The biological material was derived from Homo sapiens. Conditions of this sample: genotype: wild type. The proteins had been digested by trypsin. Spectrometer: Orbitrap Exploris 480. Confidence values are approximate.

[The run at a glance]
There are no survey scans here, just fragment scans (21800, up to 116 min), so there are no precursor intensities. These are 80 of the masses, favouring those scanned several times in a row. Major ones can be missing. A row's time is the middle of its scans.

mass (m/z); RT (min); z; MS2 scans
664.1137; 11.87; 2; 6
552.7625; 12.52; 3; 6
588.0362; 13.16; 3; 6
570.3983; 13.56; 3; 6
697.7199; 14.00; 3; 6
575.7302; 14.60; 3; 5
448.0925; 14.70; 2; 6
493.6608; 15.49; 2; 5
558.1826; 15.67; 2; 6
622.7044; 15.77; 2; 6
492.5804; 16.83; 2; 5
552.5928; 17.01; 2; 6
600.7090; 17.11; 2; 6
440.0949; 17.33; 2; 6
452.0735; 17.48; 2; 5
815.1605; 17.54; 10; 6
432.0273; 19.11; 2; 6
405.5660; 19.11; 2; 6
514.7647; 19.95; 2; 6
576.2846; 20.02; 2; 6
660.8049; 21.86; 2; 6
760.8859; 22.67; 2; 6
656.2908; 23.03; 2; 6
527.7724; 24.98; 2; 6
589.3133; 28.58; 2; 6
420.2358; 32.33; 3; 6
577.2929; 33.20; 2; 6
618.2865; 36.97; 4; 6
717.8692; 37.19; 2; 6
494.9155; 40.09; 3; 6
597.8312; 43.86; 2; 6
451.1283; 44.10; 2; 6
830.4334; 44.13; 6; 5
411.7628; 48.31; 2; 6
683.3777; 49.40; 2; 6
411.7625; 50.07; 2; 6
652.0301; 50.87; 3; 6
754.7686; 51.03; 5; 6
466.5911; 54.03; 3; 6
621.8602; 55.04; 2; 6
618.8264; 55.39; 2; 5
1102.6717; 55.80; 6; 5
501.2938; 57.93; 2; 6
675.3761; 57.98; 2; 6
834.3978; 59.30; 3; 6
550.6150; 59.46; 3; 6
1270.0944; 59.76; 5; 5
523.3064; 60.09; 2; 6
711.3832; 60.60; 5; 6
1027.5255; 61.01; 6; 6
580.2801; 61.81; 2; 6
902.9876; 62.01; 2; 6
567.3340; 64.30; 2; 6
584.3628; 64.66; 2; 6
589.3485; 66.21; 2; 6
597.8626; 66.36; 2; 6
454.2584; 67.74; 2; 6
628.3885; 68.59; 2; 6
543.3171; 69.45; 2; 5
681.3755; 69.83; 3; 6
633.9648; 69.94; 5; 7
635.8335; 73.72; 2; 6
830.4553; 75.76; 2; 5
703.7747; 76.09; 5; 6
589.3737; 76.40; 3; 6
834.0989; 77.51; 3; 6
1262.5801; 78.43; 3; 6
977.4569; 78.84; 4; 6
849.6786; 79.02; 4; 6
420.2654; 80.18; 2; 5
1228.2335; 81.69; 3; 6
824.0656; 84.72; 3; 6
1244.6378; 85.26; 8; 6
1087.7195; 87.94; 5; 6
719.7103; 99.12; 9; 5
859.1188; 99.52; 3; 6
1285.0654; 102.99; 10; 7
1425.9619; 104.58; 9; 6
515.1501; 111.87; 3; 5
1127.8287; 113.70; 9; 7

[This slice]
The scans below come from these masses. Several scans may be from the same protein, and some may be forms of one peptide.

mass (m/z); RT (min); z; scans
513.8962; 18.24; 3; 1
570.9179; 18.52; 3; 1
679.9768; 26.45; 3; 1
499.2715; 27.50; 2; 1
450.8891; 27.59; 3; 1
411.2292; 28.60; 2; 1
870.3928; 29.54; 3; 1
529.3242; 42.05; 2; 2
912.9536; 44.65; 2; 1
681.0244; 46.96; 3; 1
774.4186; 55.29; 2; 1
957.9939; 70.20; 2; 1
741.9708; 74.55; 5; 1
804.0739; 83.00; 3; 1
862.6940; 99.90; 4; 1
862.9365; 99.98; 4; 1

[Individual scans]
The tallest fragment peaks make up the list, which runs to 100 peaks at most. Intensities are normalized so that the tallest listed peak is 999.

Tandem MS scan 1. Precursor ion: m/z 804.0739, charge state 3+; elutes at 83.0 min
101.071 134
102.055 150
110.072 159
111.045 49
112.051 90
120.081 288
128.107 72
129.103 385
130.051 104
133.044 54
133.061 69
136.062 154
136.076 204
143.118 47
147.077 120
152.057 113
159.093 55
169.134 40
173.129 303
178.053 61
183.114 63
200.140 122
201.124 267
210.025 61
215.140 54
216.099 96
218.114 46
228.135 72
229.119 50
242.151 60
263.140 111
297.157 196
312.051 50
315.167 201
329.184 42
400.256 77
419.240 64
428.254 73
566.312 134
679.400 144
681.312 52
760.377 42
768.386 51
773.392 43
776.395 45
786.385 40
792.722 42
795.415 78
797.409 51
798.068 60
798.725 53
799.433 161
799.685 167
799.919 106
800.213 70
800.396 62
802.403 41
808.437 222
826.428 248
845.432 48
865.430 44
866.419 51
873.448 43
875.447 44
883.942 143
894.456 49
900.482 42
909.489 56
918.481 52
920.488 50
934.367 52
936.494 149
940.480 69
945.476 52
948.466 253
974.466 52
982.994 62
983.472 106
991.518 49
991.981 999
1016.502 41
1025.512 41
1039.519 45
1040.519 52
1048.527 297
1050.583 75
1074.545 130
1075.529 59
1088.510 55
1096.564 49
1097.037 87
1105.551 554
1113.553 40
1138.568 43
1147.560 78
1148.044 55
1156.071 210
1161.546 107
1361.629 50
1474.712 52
Proposed sequence: VTNLSEDTRETDLQELFRPF - 0.99
Protein: Eukaryotic translation initiation factor 3 subunit G (EIF3G, O75821)
Assignments: 263.140 is y2 +PF | 419.240 is y3 +R | 566.312 is y4 +F | 679.400 is y5 +L | 808.437 is y6 +E | 936.494 is y7 +Q | 826.428 is y13++ | 883.942 is y14++ +D | 948.466 is y15++ +E | 991.981 is y16++ +S | 1048.527 is y17++ +L | 1105.551 is y18++ +N | 1156.071 is y19++ +T | 201.124 is b2 +VT | 315.167 is b3 +N | 428.254 is b4 +L | 1016.502 is b9 | 1361.629 is b12 +ETD | 681.312 is b12++ | 1474.712 is b13 +L | 866.419 is b15++ +QE | 1074.545 is b18++ +LFR | 918.481 is y7-H2O | 875.447 is y14-NH3++ | 982.994 is y16-H2O++ | 983.472 is y16-NH3++ | 1039.519 is y17-H2O++ | 1097.037 is y18-NH3++ | 1147.560 is y19-NH3++ | 183.114 is b2-H2O | 297.157 is b3-H2O | 173.129 is a2 | 400.256 is a4 | 798.068 is precursor-H2O+++ | 200.140 is internal-NL-CO | 216.099 is internal-TN | 228.135 is internal-NL | 229.119 is internal-DL | 242.151 is internal-LQ | 329.184 is internal-TNL | 101.071 is imm Q | 102.055 is imm E | 120.081 is imm F

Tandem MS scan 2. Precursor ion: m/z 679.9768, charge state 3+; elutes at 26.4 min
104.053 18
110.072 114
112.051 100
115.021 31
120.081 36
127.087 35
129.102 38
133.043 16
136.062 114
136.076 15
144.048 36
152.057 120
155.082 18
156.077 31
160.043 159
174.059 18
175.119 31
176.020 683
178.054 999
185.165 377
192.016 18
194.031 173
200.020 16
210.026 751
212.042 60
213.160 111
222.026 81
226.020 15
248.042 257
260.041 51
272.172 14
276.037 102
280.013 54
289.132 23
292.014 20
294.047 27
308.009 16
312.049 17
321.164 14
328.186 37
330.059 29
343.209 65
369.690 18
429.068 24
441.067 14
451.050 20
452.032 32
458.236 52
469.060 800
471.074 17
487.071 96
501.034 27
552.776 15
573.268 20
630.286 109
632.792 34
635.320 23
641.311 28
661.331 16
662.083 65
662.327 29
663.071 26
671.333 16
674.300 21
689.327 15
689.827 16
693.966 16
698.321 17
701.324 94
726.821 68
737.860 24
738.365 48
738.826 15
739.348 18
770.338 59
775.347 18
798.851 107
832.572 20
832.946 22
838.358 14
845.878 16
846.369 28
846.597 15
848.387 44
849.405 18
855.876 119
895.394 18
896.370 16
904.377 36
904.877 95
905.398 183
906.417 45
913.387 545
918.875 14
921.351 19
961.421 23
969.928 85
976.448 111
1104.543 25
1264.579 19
Proposed sequence: VIDNGSGMC[+57.0215]KAGFAGDDAPR - 0.99
Protein: Actin, cytoplasmic 2 (ACTG1, P63261) (or a close relative)
Assignments: 175.119 is y1 +R | 272.172 is y2 +P | 343.209 is y3 +A | 458.236 is y4 +D | 573.268 is y5 +D | 630.286 is y6 +G | 701.324 is y7 +A | 848.387 is y8 +F | 976.448 is y10 +AG | 1104.543 is y11 +K | 552.776 is y11++ | 1264.579 is y12 +C[+57.0215] | 632.792 is y12++ | 726.821 is y14++ +GM | 770.338 is y15++ +S | 798.851 is y16++ +G | 855.876 is y17++ +N | 913.387 is y18++ +D | 969.928 is y19++ +I | 213.160 is b2 +VI | 328.186 is b3 +D | 904.377 is y18-H2O++ | 904.877 is y18-NH3++ | 961.421 is y19-NH3++ | 185.165 is a2 | 674.300 is precursor-NH3+++ | 104.053 is imm M | 120.081 is imm F | 133.043 is imm C(cam)

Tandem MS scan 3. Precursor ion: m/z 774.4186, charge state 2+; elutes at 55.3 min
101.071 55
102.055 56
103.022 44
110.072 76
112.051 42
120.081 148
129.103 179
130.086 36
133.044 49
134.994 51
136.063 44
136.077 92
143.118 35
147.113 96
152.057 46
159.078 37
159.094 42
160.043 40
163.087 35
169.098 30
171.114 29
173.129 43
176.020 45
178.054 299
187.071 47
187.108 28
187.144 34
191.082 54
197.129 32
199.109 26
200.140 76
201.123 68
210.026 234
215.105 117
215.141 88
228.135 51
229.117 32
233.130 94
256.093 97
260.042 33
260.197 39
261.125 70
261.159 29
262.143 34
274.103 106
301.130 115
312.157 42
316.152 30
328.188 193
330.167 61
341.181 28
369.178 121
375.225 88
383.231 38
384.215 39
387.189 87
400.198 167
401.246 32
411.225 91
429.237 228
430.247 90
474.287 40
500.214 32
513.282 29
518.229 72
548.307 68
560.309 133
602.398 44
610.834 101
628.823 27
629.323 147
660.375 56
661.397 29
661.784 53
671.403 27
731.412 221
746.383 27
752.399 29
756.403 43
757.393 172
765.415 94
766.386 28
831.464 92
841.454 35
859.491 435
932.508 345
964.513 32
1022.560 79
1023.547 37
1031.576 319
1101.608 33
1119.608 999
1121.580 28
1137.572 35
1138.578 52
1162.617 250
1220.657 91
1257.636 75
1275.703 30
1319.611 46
Proposed sequence: VDLTPYPTISSINK - 0.99
Protein: Maleylacetoacetate isomerase (GSTZ1, O43708)
Assignments: 147.113 is y1 +K | 261.159 is y2 +N | 548.307 is y5 +SSI | 661.397 is y6 +I | 859.491 is y8 +PT | 430.247 is y8++ | 1022.560 is y9 +Y | 1119.608 is y10 +P | 560.309 is y10++ | 1220.657 is y11 +T | 610.834 is y11++ | 215.105 is b2 +VD | 328.188 is b3 +L | 429.237 is b4 +T | 129.103 is y1-H2O | 130.086 is y1-NH3 | 1101.608 is y10-H2O | 411.225 is b4-H2O | 187.108 is a2 | 765.415 is precursor-H2O++ | 312.157 is internal-DLT-H2O | 330.167 is internal-DLT | 136.077 is imm Y

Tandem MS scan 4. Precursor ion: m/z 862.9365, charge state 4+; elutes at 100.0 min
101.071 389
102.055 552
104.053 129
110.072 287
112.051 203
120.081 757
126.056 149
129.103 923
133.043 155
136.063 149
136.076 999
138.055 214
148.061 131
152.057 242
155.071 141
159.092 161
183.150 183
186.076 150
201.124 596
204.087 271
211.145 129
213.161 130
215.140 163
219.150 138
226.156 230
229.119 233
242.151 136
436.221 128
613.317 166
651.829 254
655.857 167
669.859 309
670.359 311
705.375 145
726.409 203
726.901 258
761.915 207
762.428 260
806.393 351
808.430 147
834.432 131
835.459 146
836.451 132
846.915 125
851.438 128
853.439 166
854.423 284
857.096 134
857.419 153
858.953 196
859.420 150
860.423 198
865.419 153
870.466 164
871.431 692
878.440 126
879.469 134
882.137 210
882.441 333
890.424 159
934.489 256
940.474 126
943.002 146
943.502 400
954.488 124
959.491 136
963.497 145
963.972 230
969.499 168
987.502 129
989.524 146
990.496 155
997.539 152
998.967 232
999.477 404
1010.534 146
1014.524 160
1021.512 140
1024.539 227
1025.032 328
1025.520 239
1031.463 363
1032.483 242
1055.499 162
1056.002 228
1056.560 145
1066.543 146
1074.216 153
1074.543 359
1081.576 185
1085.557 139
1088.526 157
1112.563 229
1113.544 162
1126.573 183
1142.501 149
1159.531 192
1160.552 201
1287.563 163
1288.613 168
Proposed sequence: DLGEEHFKGLVLIAFSQYLQQC[+57.0215]PFDEHVK at M+1 - 0.55; or DLGEEHFKGLVLIAFSQ[+0.9840]YLQQC[+57.0215]PFDEHVK - 0.20; or DLGEEHFKGLVLIAFSQYLQ[+0.9840]QC[+57.0215]PFDEHVK - 0.10
Protein: Albumin (ALB, P02769, Bos taurus), a common contaminant
Assignments for the first candidate: 871.431 is y7 | 436.221 is y7++ | 1031.463 is y8 +C[+57.0215] | 1159.531 is y9 +Q | 1287.563 is y10 +Q | 998.967 is y16++ | 1055.499 is y17++ +I | 229.119 is b2 +DL | 1126.573 is b10 | 613.317 is b11++ +V | 669.859 is b12++ +L | 726.409 is b13++ +I | 761.915 is b14++ +A | 835.459 is b15++ +F | 943.002 is b17++ +SQ | 1024.539 is b18++ +Y | 129.103 is y1-H2O | 1142.501 is y9-NH3 | 870.466 is b16-NH3++ | 934.489 is b17-NH3++ | 201.124 is a2 | 101.071 is imm Q | 102.055 is imm E | 110.072 is imm H | 120.081 is imm F | 133.043 is imm C(cam) | 136.076 is imm Y | 670.359 is b12++ M+1 | 943.502 is b17++ M+1 | 999.477 is y16++ M+1 | 1025.032 is b18++ M+1 | 1056.002 is y17++ M+1

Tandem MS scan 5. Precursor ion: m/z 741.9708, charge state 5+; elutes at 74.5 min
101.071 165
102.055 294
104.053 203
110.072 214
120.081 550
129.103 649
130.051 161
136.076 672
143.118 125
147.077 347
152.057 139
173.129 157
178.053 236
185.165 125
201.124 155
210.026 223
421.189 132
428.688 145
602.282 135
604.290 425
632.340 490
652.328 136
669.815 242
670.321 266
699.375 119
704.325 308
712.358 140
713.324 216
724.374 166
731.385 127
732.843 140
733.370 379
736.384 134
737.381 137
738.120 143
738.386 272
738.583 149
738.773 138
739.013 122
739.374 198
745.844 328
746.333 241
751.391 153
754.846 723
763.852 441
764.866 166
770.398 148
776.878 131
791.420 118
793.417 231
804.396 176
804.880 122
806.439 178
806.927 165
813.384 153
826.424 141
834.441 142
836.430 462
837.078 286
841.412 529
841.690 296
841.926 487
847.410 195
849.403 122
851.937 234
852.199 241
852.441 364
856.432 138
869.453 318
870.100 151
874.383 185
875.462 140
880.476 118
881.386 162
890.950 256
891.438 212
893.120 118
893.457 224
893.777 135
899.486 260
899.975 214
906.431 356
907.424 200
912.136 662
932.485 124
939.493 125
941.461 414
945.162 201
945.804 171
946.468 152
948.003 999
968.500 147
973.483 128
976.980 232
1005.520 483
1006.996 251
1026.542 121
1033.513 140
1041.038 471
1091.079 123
Proposed sequence: KIAQNDHDLGDMSTVADPSVISHLFSHRC[+57.0215]LTIQ - 0.90
Protein: Acetyl-coenzyme A synthetase, cytoplasmic (ACSS2, Q9NR19)
Assignments: 147.077 is y1 +Q | 806.439 is y13++ | 899.486 is y15++ +SV | 948.003 is y16++ +P | 632.340 is y16+++ | 1005.520 is y17++ +D | 1041.038 is y18++ +A | 604.290 is b11++ | 669.815 is b12++ +M | 713.324 is b13++ +S | 763.852 is b14++ +T | 813.384 is b15++ +V | 906.431 is b17++ +AD | 130.051 is y1-NH3 | 890.950 is y15-NH3++ | 939.493 is y16-NH3++ | 704.325 is b13-H2O++ | 754.846 is b14-H2O++ | 804.880 is b15-NH3++ | 101.071 is imm Q | 104.053 is imm M | 110.072 is imm H | 120.081 is imm F | 670.321 is b12++ M+1

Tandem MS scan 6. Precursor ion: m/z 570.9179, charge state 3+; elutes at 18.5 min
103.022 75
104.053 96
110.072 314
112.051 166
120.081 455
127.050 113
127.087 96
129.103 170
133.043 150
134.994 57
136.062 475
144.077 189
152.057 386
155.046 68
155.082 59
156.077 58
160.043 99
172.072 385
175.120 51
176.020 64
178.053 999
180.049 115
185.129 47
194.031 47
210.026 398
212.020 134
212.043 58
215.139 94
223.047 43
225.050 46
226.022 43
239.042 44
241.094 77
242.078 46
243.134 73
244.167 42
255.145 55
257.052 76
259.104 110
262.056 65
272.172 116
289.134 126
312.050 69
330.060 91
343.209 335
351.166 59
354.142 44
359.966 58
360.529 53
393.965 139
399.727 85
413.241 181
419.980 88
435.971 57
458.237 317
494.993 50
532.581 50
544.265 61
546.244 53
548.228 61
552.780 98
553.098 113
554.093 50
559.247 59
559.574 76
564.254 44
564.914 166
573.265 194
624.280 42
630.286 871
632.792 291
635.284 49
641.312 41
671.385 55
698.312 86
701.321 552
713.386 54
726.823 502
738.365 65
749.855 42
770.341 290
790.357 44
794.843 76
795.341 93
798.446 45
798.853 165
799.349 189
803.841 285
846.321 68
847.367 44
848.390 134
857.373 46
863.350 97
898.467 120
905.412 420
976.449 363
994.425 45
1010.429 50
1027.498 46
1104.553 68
Relative to scan 2, this peptide measures about 327.18 Da lighter. Recurring here: scan 2's y8, y10, y11, y11++, y12++, y14++, y15++ and y16++.
Proposed sequence: NGSGMC[+57.0215]KAGFAGDDAPR - 0.99
Protein: Actin, cytoplasmic 2 (ACTG1, P63261) (or a close relative)
Assignments: 175.120 is y1 +R | 272.172 is y2 +P | 343.209 is y3 +A | 458.237 is y4 +D | 573.265 is y5 +D | 630.286 is y6 +G | 701.321 is y7 +A | 351.166 is y7++ | 848.390 is y8 +F | 905.412 is y9 +G | 976.449 is y10 +A | 1104.553 is y11 +K | 552.780 is y11++ | 632.792 is y12++ +C[+57.0215] | 698.312 is y13++ +M | 726.823 is y14++ +G | 770.341 is y15++ +S | 798.853 is y16++ +G | 172.072 is b2 +NG | 259.104 is b3 +S | 863.350 is b9 | 1010.429 is b10 +F | 255.145 is y2-NH3 | 544.265 is y11-NH3++ | 624.280 is y12-NH3++ | 155.046 is b2-NH3 | 241.094 is b3-H2O | 242.078 is b3-NH3 | 846.321 is b9-NH3 | 144.077 is a2 | 564.914 is precursor-H2O+++ | 289.134 is internal-C[+57.0215]K | 104.053 is imm M | 120.081 is imm F | 133.043 is imm C(cam) | 799.349 is y16++ M+1

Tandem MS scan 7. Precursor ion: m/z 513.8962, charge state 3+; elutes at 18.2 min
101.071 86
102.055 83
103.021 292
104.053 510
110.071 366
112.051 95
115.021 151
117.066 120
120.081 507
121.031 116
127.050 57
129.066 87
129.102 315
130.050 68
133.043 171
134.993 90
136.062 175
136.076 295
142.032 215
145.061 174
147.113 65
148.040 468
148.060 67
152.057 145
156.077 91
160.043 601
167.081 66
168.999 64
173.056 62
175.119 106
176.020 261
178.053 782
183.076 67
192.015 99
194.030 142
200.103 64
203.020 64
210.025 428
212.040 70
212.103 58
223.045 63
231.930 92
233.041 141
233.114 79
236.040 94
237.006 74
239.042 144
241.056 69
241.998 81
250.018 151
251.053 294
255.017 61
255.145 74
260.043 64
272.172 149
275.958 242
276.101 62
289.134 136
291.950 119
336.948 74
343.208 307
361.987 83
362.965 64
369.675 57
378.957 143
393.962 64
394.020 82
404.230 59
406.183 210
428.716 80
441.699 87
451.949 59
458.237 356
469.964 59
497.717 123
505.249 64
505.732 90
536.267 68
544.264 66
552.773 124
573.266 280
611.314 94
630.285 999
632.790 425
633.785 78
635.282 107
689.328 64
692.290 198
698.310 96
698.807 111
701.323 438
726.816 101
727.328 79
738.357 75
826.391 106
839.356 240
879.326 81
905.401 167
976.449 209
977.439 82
Compared with scan 6, this peptide measures about 171.07 Da lighter. The peaks in common include that scan's y6, y7, y9, y10, y11++, y12++, y13++ and y14++. Moved by the same mass: that scan's b9 to 692.290 (b7 here), b10 to 839.356 (b8 here).
Proposed sequence: SGMC[+57.0215]KAGFAGDDAPR - 0.99
Protein: Actin, cytoplasmic 2 (ACTG1, P63261) (or a close relative)
Assignments: 175.119 is y1 +R | 272.172 is y2 +P | 343.208 is y3 +A | 458.237 is y4 +D | 573.266 is y5 +D | 630.285 is y6 +G | 701.323 is y7 +A | 905.401 is y9 +GF | 976.449 is y10 +A | 552.773 is y11++ +K | 632.790 is y12++ +C[+57.0215] | 698.310 is y13++ +M | 726.816 is y14++ +G | 145.061 is b2 +SG | 276.101 is b3 +M | 692.290 is b7 | 839.356 is b8 +F | 255.145 is y2-NH3 | 544.264 is y11-NH3++ | 127.050 is b2-H2O | 117.066 is a2 | 404.230 is internal-KAGF | 104.053 is imm M | 120.081 is imm F | 133.043 is imm C(cam) | 698.807 is y13++ M+1

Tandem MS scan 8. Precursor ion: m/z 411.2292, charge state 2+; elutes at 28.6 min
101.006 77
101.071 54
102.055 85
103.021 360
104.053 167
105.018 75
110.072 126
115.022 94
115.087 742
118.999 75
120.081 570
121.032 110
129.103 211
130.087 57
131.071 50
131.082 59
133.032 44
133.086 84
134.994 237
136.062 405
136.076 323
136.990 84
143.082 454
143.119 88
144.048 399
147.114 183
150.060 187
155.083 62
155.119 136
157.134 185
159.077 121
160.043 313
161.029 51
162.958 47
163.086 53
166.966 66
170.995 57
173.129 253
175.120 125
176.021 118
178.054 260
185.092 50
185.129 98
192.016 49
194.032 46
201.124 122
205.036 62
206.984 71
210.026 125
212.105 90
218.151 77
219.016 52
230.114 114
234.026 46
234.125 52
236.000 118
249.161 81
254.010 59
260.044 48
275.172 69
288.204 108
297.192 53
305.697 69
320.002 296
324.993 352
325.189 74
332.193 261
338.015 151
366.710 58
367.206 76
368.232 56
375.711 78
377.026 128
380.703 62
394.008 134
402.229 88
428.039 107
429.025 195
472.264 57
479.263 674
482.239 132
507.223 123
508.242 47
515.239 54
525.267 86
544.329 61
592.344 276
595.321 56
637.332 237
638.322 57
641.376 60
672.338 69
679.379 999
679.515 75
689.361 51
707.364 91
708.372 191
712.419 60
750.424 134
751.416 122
Proposed sequence: AASIFGGAK - 0.99
Protein: Eukaryotic translation initiation factor 4B (EIF4B, P23588)
Assignments: 147.114 is y1 +K | 218.151 is y2 +A | 275.172 is y3 +G | 332.193 is y4 +G | 479.263 is y5 +F | 592.344 is y6 +I | 679.379 is y7 +S | 375.711 is y8++ +A | 143.082 is b2 +AA | 230.114 is b3 +S | 129.103 is y1-H2O | 130.087 is y1-NH3 | 201.124 is y2-NH3 | 366.710 is y8-H2O++ | 212.105 is b3-H2O | 325.189 is b4-H2O | 115.087 is a2 | 402.229 is precursor-H2O++ | 120.081 is imm F

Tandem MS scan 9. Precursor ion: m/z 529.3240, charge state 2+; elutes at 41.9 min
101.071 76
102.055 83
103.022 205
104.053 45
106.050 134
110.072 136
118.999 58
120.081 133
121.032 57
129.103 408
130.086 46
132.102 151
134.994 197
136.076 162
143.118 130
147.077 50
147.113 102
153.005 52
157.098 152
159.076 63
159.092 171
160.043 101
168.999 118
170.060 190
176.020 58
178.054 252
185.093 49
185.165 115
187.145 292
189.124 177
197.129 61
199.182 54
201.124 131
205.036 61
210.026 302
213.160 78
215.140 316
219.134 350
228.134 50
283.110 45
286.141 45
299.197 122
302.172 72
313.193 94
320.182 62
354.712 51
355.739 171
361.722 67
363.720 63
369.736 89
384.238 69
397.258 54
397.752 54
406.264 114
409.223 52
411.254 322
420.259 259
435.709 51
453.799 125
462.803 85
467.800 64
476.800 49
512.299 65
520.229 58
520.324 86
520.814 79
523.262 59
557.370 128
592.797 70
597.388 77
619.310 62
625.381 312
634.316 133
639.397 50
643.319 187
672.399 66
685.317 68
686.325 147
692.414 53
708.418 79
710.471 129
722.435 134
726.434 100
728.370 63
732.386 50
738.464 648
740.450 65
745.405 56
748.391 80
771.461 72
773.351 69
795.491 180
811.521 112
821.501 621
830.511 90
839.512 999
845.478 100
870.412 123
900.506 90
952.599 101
Proposed sequence: VQRQLLTLS - 0.99
Protein: Ezrin (EZR, P15311)
Assignments: 106.050 is y1 +S | 219.134 is y2 +L | 320.182 is y3 +T | 830.511 is y7 | 228.134 is b2 +VQ | 384.238 is b3 +R | 512.299 is b4 +Q | 625.381 is b5 +L | 313.193 is b5++ | 738.464 is b6 +L | 369.736 is b6++ | 839.512 is b7 +T | 420.259 is b7++ | 952.599 is b8 +L | 476.800 is b8++ | 201.124 is y2-H2O | 302.172 is y3-H2O | 821.501 is b7-H2O | 411.254 is b7-H2O++ | 467.800 is b8-H2O++ | 597.388 is a5 | 710.471 is a6 | 811.521 is a7 | 520.814 is precursor-NH3++ | 101.071 is imm Q

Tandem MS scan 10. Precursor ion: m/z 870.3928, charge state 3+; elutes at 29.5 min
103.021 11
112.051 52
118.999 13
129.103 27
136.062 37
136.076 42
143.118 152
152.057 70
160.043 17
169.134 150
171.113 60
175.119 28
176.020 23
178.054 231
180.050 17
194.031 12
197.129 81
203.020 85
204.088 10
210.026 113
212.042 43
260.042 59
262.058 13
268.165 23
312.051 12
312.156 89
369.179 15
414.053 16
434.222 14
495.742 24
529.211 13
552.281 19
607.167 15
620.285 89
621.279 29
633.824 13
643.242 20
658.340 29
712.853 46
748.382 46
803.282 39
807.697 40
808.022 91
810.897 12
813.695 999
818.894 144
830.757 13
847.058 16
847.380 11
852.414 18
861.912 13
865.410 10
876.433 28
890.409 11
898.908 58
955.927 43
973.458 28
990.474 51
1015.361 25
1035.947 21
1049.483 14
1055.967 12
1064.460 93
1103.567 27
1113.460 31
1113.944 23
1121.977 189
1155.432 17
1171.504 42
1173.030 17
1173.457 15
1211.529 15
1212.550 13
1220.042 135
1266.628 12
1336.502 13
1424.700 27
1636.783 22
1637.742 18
Proposed sequence: AVPVDGC[+57.0215]NC[+57.0215]PDGTYLNQKGEC[+57.0215]VR - 0.99
Protein: Mucin-6 (MUC6, Q6W4X9)
Assignments: 175.119 is y1 +R | 434.222 is y3 +C[+57.0215]V | 620.285 is y5 +GE | 748.382 is y6 +K | 876.433 is y7 +Q | 990.474 is y8 +N | 495.742 is y8++ | 1103.567 is y9 +L | 552.281 is y9++ | 1266.628 is y10 +Y | 633.824 is y10++ | 1424.700 is y12 +GT | 712.853 is y12++ | 1636.783 is y14 +PD | 818.894 is y14++ | 898.908 is y15++ +C[+57.0215] | 955.927 is y16++ +N | 1035.947 is y17++ +C[+57.0215] | 1064.460 is y18++ +G | 1121.977 is y19++ +D | 1171.504 is y20++ +V | 1220.042 is y21++ +P | 813.695 is y21+++ | 171.113 is b2 +AV | 268.165 is b3 +P | 973.458 is y8-NH3 | 890.409 is y15-NH3++ | 1113.460 is y19-NH3++ | 1211.529 is y21-NH3++ | 143.118 is a2 | 312.156 is internal-PVD | 369.179 is internal-PVDG | 529.211 is internal-PVDGC[+57.0215] | 136.076 is imm Y

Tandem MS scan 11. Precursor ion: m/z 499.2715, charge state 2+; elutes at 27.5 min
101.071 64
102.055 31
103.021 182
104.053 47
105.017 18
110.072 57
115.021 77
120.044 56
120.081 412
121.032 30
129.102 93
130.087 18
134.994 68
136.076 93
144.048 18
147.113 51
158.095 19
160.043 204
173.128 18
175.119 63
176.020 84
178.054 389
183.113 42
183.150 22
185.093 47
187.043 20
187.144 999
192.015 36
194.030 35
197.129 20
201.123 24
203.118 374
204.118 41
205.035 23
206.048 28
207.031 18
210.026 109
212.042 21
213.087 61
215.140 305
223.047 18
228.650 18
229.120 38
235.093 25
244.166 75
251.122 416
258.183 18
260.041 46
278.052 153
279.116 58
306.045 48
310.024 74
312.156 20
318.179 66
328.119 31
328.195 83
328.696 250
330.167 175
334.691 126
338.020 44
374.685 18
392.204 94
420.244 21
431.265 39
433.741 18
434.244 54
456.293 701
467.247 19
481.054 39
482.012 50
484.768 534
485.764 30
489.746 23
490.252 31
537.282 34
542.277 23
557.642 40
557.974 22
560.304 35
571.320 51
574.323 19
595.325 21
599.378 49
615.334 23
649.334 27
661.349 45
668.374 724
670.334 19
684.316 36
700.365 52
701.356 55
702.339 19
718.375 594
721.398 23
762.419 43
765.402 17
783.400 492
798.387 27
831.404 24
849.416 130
Proposed sequence: TLDPDPAIR - 0.99
Protein: Exportin-2 (CSE1L, P55060)
Assignments: 175.119 is y1 +R | 456.293 is y4 +PAI | 228.650 is y4++ | 571.320 is y5 +D | 668.374 is y6 +P | 334.691 is y6++ | 783.400 is y7 +D | 392.204 is y7++ | 215.140 is b2 +TL | 330.167 is b3 +D | 158.095 is y1-NH3 | 197.129 is b2-H2O | 312.156 is b3-H2O | 187.144 is a2
Probably mixed in: FMGTELNGK (2+), giving 147.113 is y1 | 279.116 is b2 | 318.179 is y3 | 431.265 is y4 | 560.304 is y5 | 661.349 is y6 | 718.375 is y7 | 849.416 is y8

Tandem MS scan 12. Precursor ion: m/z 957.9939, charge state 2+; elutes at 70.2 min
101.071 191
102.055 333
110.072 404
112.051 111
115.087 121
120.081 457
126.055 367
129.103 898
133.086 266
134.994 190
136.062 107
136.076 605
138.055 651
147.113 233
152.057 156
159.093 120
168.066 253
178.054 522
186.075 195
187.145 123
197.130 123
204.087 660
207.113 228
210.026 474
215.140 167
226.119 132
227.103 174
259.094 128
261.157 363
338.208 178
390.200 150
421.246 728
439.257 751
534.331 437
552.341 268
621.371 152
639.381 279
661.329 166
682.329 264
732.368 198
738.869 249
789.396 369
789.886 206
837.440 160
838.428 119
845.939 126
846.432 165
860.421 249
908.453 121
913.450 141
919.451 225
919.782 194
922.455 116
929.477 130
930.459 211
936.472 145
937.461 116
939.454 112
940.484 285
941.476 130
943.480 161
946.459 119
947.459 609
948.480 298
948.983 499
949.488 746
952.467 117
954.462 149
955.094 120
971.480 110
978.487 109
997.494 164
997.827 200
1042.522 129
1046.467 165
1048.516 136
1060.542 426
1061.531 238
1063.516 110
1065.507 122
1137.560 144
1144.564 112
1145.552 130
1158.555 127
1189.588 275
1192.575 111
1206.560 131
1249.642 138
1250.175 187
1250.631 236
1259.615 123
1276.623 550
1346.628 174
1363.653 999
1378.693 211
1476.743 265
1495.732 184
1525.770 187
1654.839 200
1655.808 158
Proposed sequence: [-17.0265]-QLLTLSSELSQARDENK - 0.99
Protein: Ezrin (EZR, P15311)
Assignments: 147.113 is y1 +K | 261.157 is y2 +N | 390.200 is y3 +E | 661.329 is y5 +RD | 732.368 is y6 +A | 860.421 is y7 +Q | 947.459 is y8 +S | 1060.542 is y9 +L | 1189.588 is y10 +E | 1276.623 is y11 +S | 1363.653 is y12 +S | 682.329 is y12++ | 1476.743 is y13 +L | 738.869 is y13++ | 789.396 is y14++ +T | 845.939 is y15++ +L | 338.208 is b3 +[-17.0265]-QLL | 439.257 is b4 +T | 552.341 is b5 +L | 639.381 is b6 +S | 1654.839 is b15 | 129.103 is y1-H2O | 1346.628 is y12-NH3 | 207.113 is b2-H2O | 421.246 is b4-H2O | 534.331 is b5-H2O | 837.440 is b8-H2O | 838.428 is b8-NH3 | 197.130 is a2 | 948.983 is precursor-H2O++ | 949.488 is precursor-NH3++ | 187.145 is internal-LT-CO | 215.140 is internal-LT | 101.071 is imm Q | 102.055 is imm E

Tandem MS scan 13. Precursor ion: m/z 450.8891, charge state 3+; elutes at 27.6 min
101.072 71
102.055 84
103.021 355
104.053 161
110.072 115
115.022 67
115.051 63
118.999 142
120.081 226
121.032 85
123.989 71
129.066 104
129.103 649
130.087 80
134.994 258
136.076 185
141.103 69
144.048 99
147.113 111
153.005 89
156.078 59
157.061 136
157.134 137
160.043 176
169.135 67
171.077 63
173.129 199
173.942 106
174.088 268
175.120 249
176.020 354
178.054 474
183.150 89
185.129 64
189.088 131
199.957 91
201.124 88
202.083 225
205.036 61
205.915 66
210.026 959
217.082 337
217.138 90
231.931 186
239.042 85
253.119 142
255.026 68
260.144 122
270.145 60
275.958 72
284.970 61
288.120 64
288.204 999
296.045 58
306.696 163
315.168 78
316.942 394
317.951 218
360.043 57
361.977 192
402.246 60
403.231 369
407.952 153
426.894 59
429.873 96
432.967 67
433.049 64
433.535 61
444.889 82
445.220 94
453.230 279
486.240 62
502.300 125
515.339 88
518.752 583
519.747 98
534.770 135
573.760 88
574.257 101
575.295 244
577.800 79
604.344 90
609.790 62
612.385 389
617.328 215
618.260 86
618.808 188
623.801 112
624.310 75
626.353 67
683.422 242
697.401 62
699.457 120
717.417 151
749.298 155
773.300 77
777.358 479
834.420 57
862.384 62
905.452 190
Proposed sequence: NSIMKC[+57.0215]DVDIR - 0.99
Protein: Actin, cytoplasmic 2 (ACTG1, P63261) (or a close relative)
Assignments: 175.120 is y1 +R | 288.204 is y2 +I | 403.231 is y3 +D | 502.300 is y4 +V | 617.328 is y5 +D | 777.358 is y6 +C[+57.0215] | 905.452 is y7 +K | 453.230 is y7++ | 518.752 is y8++ +M | 575.295 is y9++ +I | 618.808 is y10++ +S | 202.083 is b2 +NS | 315.168 is b3 +I | 174.088 is a2 | 444.889 is precursor-H2O+++ | 104.053 is imm M | 445.220 is precursor-H2O+++ M+1

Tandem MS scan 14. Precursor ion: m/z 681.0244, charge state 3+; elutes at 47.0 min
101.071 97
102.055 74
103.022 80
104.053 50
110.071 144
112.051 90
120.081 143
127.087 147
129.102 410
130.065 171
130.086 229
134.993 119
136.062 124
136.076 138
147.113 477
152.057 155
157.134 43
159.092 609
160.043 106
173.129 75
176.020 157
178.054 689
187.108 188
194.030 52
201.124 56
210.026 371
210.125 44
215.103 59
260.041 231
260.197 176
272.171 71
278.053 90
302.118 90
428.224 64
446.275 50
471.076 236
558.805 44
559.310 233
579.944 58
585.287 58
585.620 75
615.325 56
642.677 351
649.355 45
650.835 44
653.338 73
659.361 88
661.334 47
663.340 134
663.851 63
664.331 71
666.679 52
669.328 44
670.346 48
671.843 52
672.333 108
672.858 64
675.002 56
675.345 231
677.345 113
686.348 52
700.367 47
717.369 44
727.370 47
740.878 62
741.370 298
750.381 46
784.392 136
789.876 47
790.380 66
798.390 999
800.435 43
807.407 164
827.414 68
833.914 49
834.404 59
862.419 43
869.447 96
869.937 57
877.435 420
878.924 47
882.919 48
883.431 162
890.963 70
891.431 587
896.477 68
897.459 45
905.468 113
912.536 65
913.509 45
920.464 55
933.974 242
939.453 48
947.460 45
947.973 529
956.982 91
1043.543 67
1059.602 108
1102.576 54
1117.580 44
Proposed sequence: DVGRPQPGRENFQNWLK - 0.99
Protein: Transgelin-2 (TAGLN2, P37802)
Assignments: 147.113 is y1 +K | 260.197 is y2 +L | 446.275 is y3 +W | 642.677 is y16+++ | 215.103 is b2 +DV | 428.224 is b4 +GR | 653.338 is b6 +PQ | 750.381 is b7 +P | 807.407 is b8 +G | 677.345 is b12++ | 741.370 is b13++ +Q | 798.390 is b14++ +N | 891.431 is b15++ +W | 947.973 is b16++ +L | 129.102 is y1-H2O | 130.086 is y1-NH3 | 686.348 is y11-NH3++ | 905.468 is y15-NH3++ | 790.380 is b8-NH3 | 789.876 is b14-NH3++ | 882.919 is b15-NH3++ | 939.453 is b16-NH3++ | 187.108 is a2 | 675.002 is precursor-H2O+++ | 675.345 is precursor-NH3+++ | 101.071 is imm Q | 102.055 is imm E | 120.081 is imm F | 159.092 is imm W

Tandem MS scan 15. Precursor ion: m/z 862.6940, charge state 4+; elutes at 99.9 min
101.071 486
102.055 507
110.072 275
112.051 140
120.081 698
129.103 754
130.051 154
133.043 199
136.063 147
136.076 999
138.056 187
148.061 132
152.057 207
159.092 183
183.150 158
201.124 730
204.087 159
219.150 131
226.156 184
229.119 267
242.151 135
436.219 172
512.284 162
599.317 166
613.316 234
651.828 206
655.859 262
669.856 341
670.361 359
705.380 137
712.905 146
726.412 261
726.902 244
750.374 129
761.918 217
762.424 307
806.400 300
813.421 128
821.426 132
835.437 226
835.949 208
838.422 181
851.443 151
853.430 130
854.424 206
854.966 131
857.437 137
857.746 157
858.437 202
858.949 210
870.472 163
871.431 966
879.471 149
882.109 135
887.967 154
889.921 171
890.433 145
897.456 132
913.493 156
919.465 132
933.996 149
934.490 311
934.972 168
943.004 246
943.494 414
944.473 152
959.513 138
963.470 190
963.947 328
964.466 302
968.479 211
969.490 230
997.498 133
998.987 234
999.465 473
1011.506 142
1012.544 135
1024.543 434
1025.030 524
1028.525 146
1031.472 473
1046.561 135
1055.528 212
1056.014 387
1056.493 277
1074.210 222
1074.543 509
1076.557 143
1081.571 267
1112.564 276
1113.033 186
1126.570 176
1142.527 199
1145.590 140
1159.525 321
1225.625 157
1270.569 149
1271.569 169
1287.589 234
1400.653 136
Proposed sequence: DLGEEHFKGLVLIAFSQYLQQC[+57.0215]PFDEHVK - 0.99
Protein: Albumin (ALB, P02769, Bos taurus), a common contaminant
Assignments: 512.284 is y4 | 871.431 is y7 +PFD | 436.219 is y7++ | 1031.472 is y8 +C[+57.0215] | 1159.525 is y9 +Q | 1287.589 is y10 +Q | 1400.653 is y11 +L | 889.921 is y14++ +SQY | 229.119 is b2 +DL | 1126.570 is b10 | 1225.625 is b11 +V | 613.316 is b11++ | 669.856 is b12++ +L | 726.412 is b13++ +I | 761.918 is b14++ +A | 835.437 is b15++ +F | 943.004 is b17++ +SQ | 1024.543 is b18++ +Y | 129.103 is y1-H2O | 853.430 is y7-H2O | 1270.569 is y10-NH3 | 933.996 is b17-H2O++ | 934.490 is b17-NH3++ | 201.124 is a2 | 858.437 is precursor-NH3++++ | 101.071 is imm Q | 102.055 is imm E | 110.072 is imm H | 120.081 is imm F | 133.043 is imm C(cam) | 136.076 is imm Y | 670.361 is b12++ M+1 | 762.424 is b14++ M+1 | 1271.569 is y10-NH3 M+1

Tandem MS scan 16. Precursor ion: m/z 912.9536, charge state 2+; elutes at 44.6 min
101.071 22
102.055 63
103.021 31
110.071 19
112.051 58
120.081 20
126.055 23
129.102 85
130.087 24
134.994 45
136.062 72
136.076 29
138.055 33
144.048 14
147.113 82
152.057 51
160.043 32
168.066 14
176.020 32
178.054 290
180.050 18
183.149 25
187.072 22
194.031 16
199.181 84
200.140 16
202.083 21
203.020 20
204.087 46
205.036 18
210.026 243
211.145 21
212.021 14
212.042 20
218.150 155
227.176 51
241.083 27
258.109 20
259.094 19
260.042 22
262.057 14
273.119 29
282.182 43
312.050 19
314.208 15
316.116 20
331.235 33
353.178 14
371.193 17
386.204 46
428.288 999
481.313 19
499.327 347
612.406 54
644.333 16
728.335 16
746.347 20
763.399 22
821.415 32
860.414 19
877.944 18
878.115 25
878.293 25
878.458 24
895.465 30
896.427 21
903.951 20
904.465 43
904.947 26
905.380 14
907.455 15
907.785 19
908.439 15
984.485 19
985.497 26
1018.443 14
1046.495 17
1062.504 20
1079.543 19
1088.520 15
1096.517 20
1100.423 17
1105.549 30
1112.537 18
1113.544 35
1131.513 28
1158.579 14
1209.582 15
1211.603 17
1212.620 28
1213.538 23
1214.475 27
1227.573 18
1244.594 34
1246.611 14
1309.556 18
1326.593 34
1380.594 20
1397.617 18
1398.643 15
Proposed sequence: IISNASC[+57.0215]TTNC[+47.9847]LAPLAK - 0.90
Protein: Glyceraldehyde-3-phosphate dehydrogenase (GAPDH, P04406)
Assignments: 147.113 is y1 +K | 218.150 is y2 +A | 331.235 is y3 +L | 428.288 is y4 +P | 499.327 is y5 +A | 612.406 is y6 +L | 763.399 is y7 +C[+47.9847] | 1079.543 is y10 +TTN | 227.176 is b2 +II | 314.208 is b3 +S | 746.347 is b7 | 1062.504 is b10 +TTN | 1397.617 is b13 +C[+47.9847]LA | 129.102 is y1-H2O | 130.087 is y1-NH3 | 200.140 is y2-H2O | 860.414 is y8-NH3 | 728.335 is b7-H2O | 1309.556 is b12-NH3 | 1380.594 is b13-NH3 | 199.181 is a2 | 903.951 is precursor-H2O++ | 183.149 is internal-PL-CO | 202.083 is internal-SN | 211.145 is internal-PL | 273.119 is internal-SNA | 282.182 is internal-LAP | 386.204 is internal-ISNA

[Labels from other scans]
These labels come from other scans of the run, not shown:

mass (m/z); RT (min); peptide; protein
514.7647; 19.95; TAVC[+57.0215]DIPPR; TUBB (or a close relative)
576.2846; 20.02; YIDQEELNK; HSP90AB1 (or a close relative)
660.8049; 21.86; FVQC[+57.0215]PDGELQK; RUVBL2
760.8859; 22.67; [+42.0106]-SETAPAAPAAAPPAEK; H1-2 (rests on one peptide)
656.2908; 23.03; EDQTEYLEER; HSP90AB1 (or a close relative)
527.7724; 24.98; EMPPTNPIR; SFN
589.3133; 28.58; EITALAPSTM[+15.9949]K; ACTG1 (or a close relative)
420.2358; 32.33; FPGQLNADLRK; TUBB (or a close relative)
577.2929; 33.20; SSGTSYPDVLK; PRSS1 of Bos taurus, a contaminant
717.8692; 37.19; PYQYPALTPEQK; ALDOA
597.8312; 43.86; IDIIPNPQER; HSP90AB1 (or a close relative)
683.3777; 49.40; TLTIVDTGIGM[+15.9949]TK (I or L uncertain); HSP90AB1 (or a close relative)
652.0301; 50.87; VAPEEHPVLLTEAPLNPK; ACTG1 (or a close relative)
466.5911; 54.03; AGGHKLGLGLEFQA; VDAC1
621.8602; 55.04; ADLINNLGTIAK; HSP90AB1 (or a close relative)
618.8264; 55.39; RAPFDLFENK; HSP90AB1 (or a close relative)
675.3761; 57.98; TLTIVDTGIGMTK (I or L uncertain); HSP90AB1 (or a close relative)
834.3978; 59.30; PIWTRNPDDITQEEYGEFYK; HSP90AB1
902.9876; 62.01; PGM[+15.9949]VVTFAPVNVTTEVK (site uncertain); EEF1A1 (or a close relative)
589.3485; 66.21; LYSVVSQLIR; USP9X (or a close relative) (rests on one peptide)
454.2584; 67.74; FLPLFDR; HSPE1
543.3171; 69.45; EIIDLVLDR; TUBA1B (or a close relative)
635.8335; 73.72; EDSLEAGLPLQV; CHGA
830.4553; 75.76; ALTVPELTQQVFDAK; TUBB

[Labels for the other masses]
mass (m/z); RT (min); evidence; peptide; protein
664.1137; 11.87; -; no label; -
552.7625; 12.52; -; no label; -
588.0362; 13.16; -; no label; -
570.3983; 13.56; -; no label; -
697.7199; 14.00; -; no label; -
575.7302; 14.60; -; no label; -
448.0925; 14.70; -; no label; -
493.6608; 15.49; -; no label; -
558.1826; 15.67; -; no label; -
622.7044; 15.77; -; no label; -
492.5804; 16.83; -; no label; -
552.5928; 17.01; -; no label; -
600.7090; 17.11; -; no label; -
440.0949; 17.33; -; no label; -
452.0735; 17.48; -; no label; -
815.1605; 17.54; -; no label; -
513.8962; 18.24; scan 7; SGMC[+57.0215]KAGFAGDDAPR; ACTG1 (or a close relative)
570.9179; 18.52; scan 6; NGSGMC[+57.0215]KAGFAGDDAPR; ACTG1 (or a close relative)
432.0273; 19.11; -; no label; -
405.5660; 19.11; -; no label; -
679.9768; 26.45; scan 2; VIDNGSGMC[+57.0215]KAGFAGDDAPR; ACTG1 (or a close relative)
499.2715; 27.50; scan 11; TLDPDPAIR; CSE1L
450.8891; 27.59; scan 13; NSIMKC[+57.0215]DVDIR; ACTG1 (or a close relative)
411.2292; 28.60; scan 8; AASIFGGAK; EIF4B
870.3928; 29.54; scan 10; AVPVDGC[+57.0215]NC[+57.0215]PDGTYLNQKGEC[+57.0215]VR; MUC6
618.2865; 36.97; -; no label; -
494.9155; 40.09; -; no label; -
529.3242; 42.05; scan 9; VQRQLLTLS; EZR
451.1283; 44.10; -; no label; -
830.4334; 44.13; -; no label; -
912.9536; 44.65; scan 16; IISNASC[+57.0215]TTNC[+47.9847]LAPLAK; GAPDH
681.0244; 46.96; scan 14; DVGRPQPGRENFQNWLK; TAGLN2
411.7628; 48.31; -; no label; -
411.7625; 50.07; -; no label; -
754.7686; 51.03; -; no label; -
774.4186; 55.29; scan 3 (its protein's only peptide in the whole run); VDLTPYPTISSINK; GSTZ1 (rests on one peptide)
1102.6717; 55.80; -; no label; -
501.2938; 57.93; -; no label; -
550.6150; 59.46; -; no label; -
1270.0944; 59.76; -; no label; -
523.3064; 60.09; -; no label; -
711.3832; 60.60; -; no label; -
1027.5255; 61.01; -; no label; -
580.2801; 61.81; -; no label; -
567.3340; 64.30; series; probably a PEG-type polymer or detergent, one of a series 44.026 Da apart in neutral mass; -
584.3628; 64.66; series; probably a PEG-type polymer or detergent, one of a series 44.026 Da apart in neutral mass; -
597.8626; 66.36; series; probably a PEG-type polymer or detergent, one of a series 44.026 Da apart in neutral mass; -
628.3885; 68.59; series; probably a PEG-type polymer or detergent, one of a series 44.026 Da apart in neutral mass; -
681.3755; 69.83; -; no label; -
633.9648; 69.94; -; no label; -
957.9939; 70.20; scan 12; [-17.0265]-QLLTLSSELSQARDENK; EZR
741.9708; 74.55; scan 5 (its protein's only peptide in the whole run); KIAQNDHDLGDMSTVADPSVISHLFSHRC[+57.0215]LTIQ; ACSS2 (rests on one peptide)
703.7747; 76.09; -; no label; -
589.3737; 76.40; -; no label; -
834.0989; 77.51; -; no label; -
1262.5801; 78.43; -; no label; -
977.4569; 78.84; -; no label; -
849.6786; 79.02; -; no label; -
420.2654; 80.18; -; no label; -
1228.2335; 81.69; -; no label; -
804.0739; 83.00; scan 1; VTNLSEDTRETDLQELFRPF; EIF3G
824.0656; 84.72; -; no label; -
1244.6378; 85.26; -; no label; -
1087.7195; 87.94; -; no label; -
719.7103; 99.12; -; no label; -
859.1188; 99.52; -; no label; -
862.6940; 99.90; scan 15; DLGEEHFKGLVLIAFSQYLQQC[+57.0215]PFDEHVK; ALB of Bos taurus, a contaminant
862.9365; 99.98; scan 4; DLGEEHFKGLVLIAFSQYLQQC[+57.0215]PFDEHVK at M+1 (modification uncertain); ALB of Bos taurus, a contaminant
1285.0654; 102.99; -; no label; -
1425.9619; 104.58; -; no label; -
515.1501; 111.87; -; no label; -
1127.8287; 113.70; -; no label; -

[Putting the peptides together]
- Scans 2, 6, 7 and 13: 4 peptides of Actin, cytoplasmic 2 (ACTG1, P63261). These scans cover residues 9-28 and 280-290 of its 375 residues. Each could also come from a close relative.
- Scans 9 and 12: 2 peptides of Ezrin (EZR, P15311). These scans cover residues 527-546 of its 586 residues.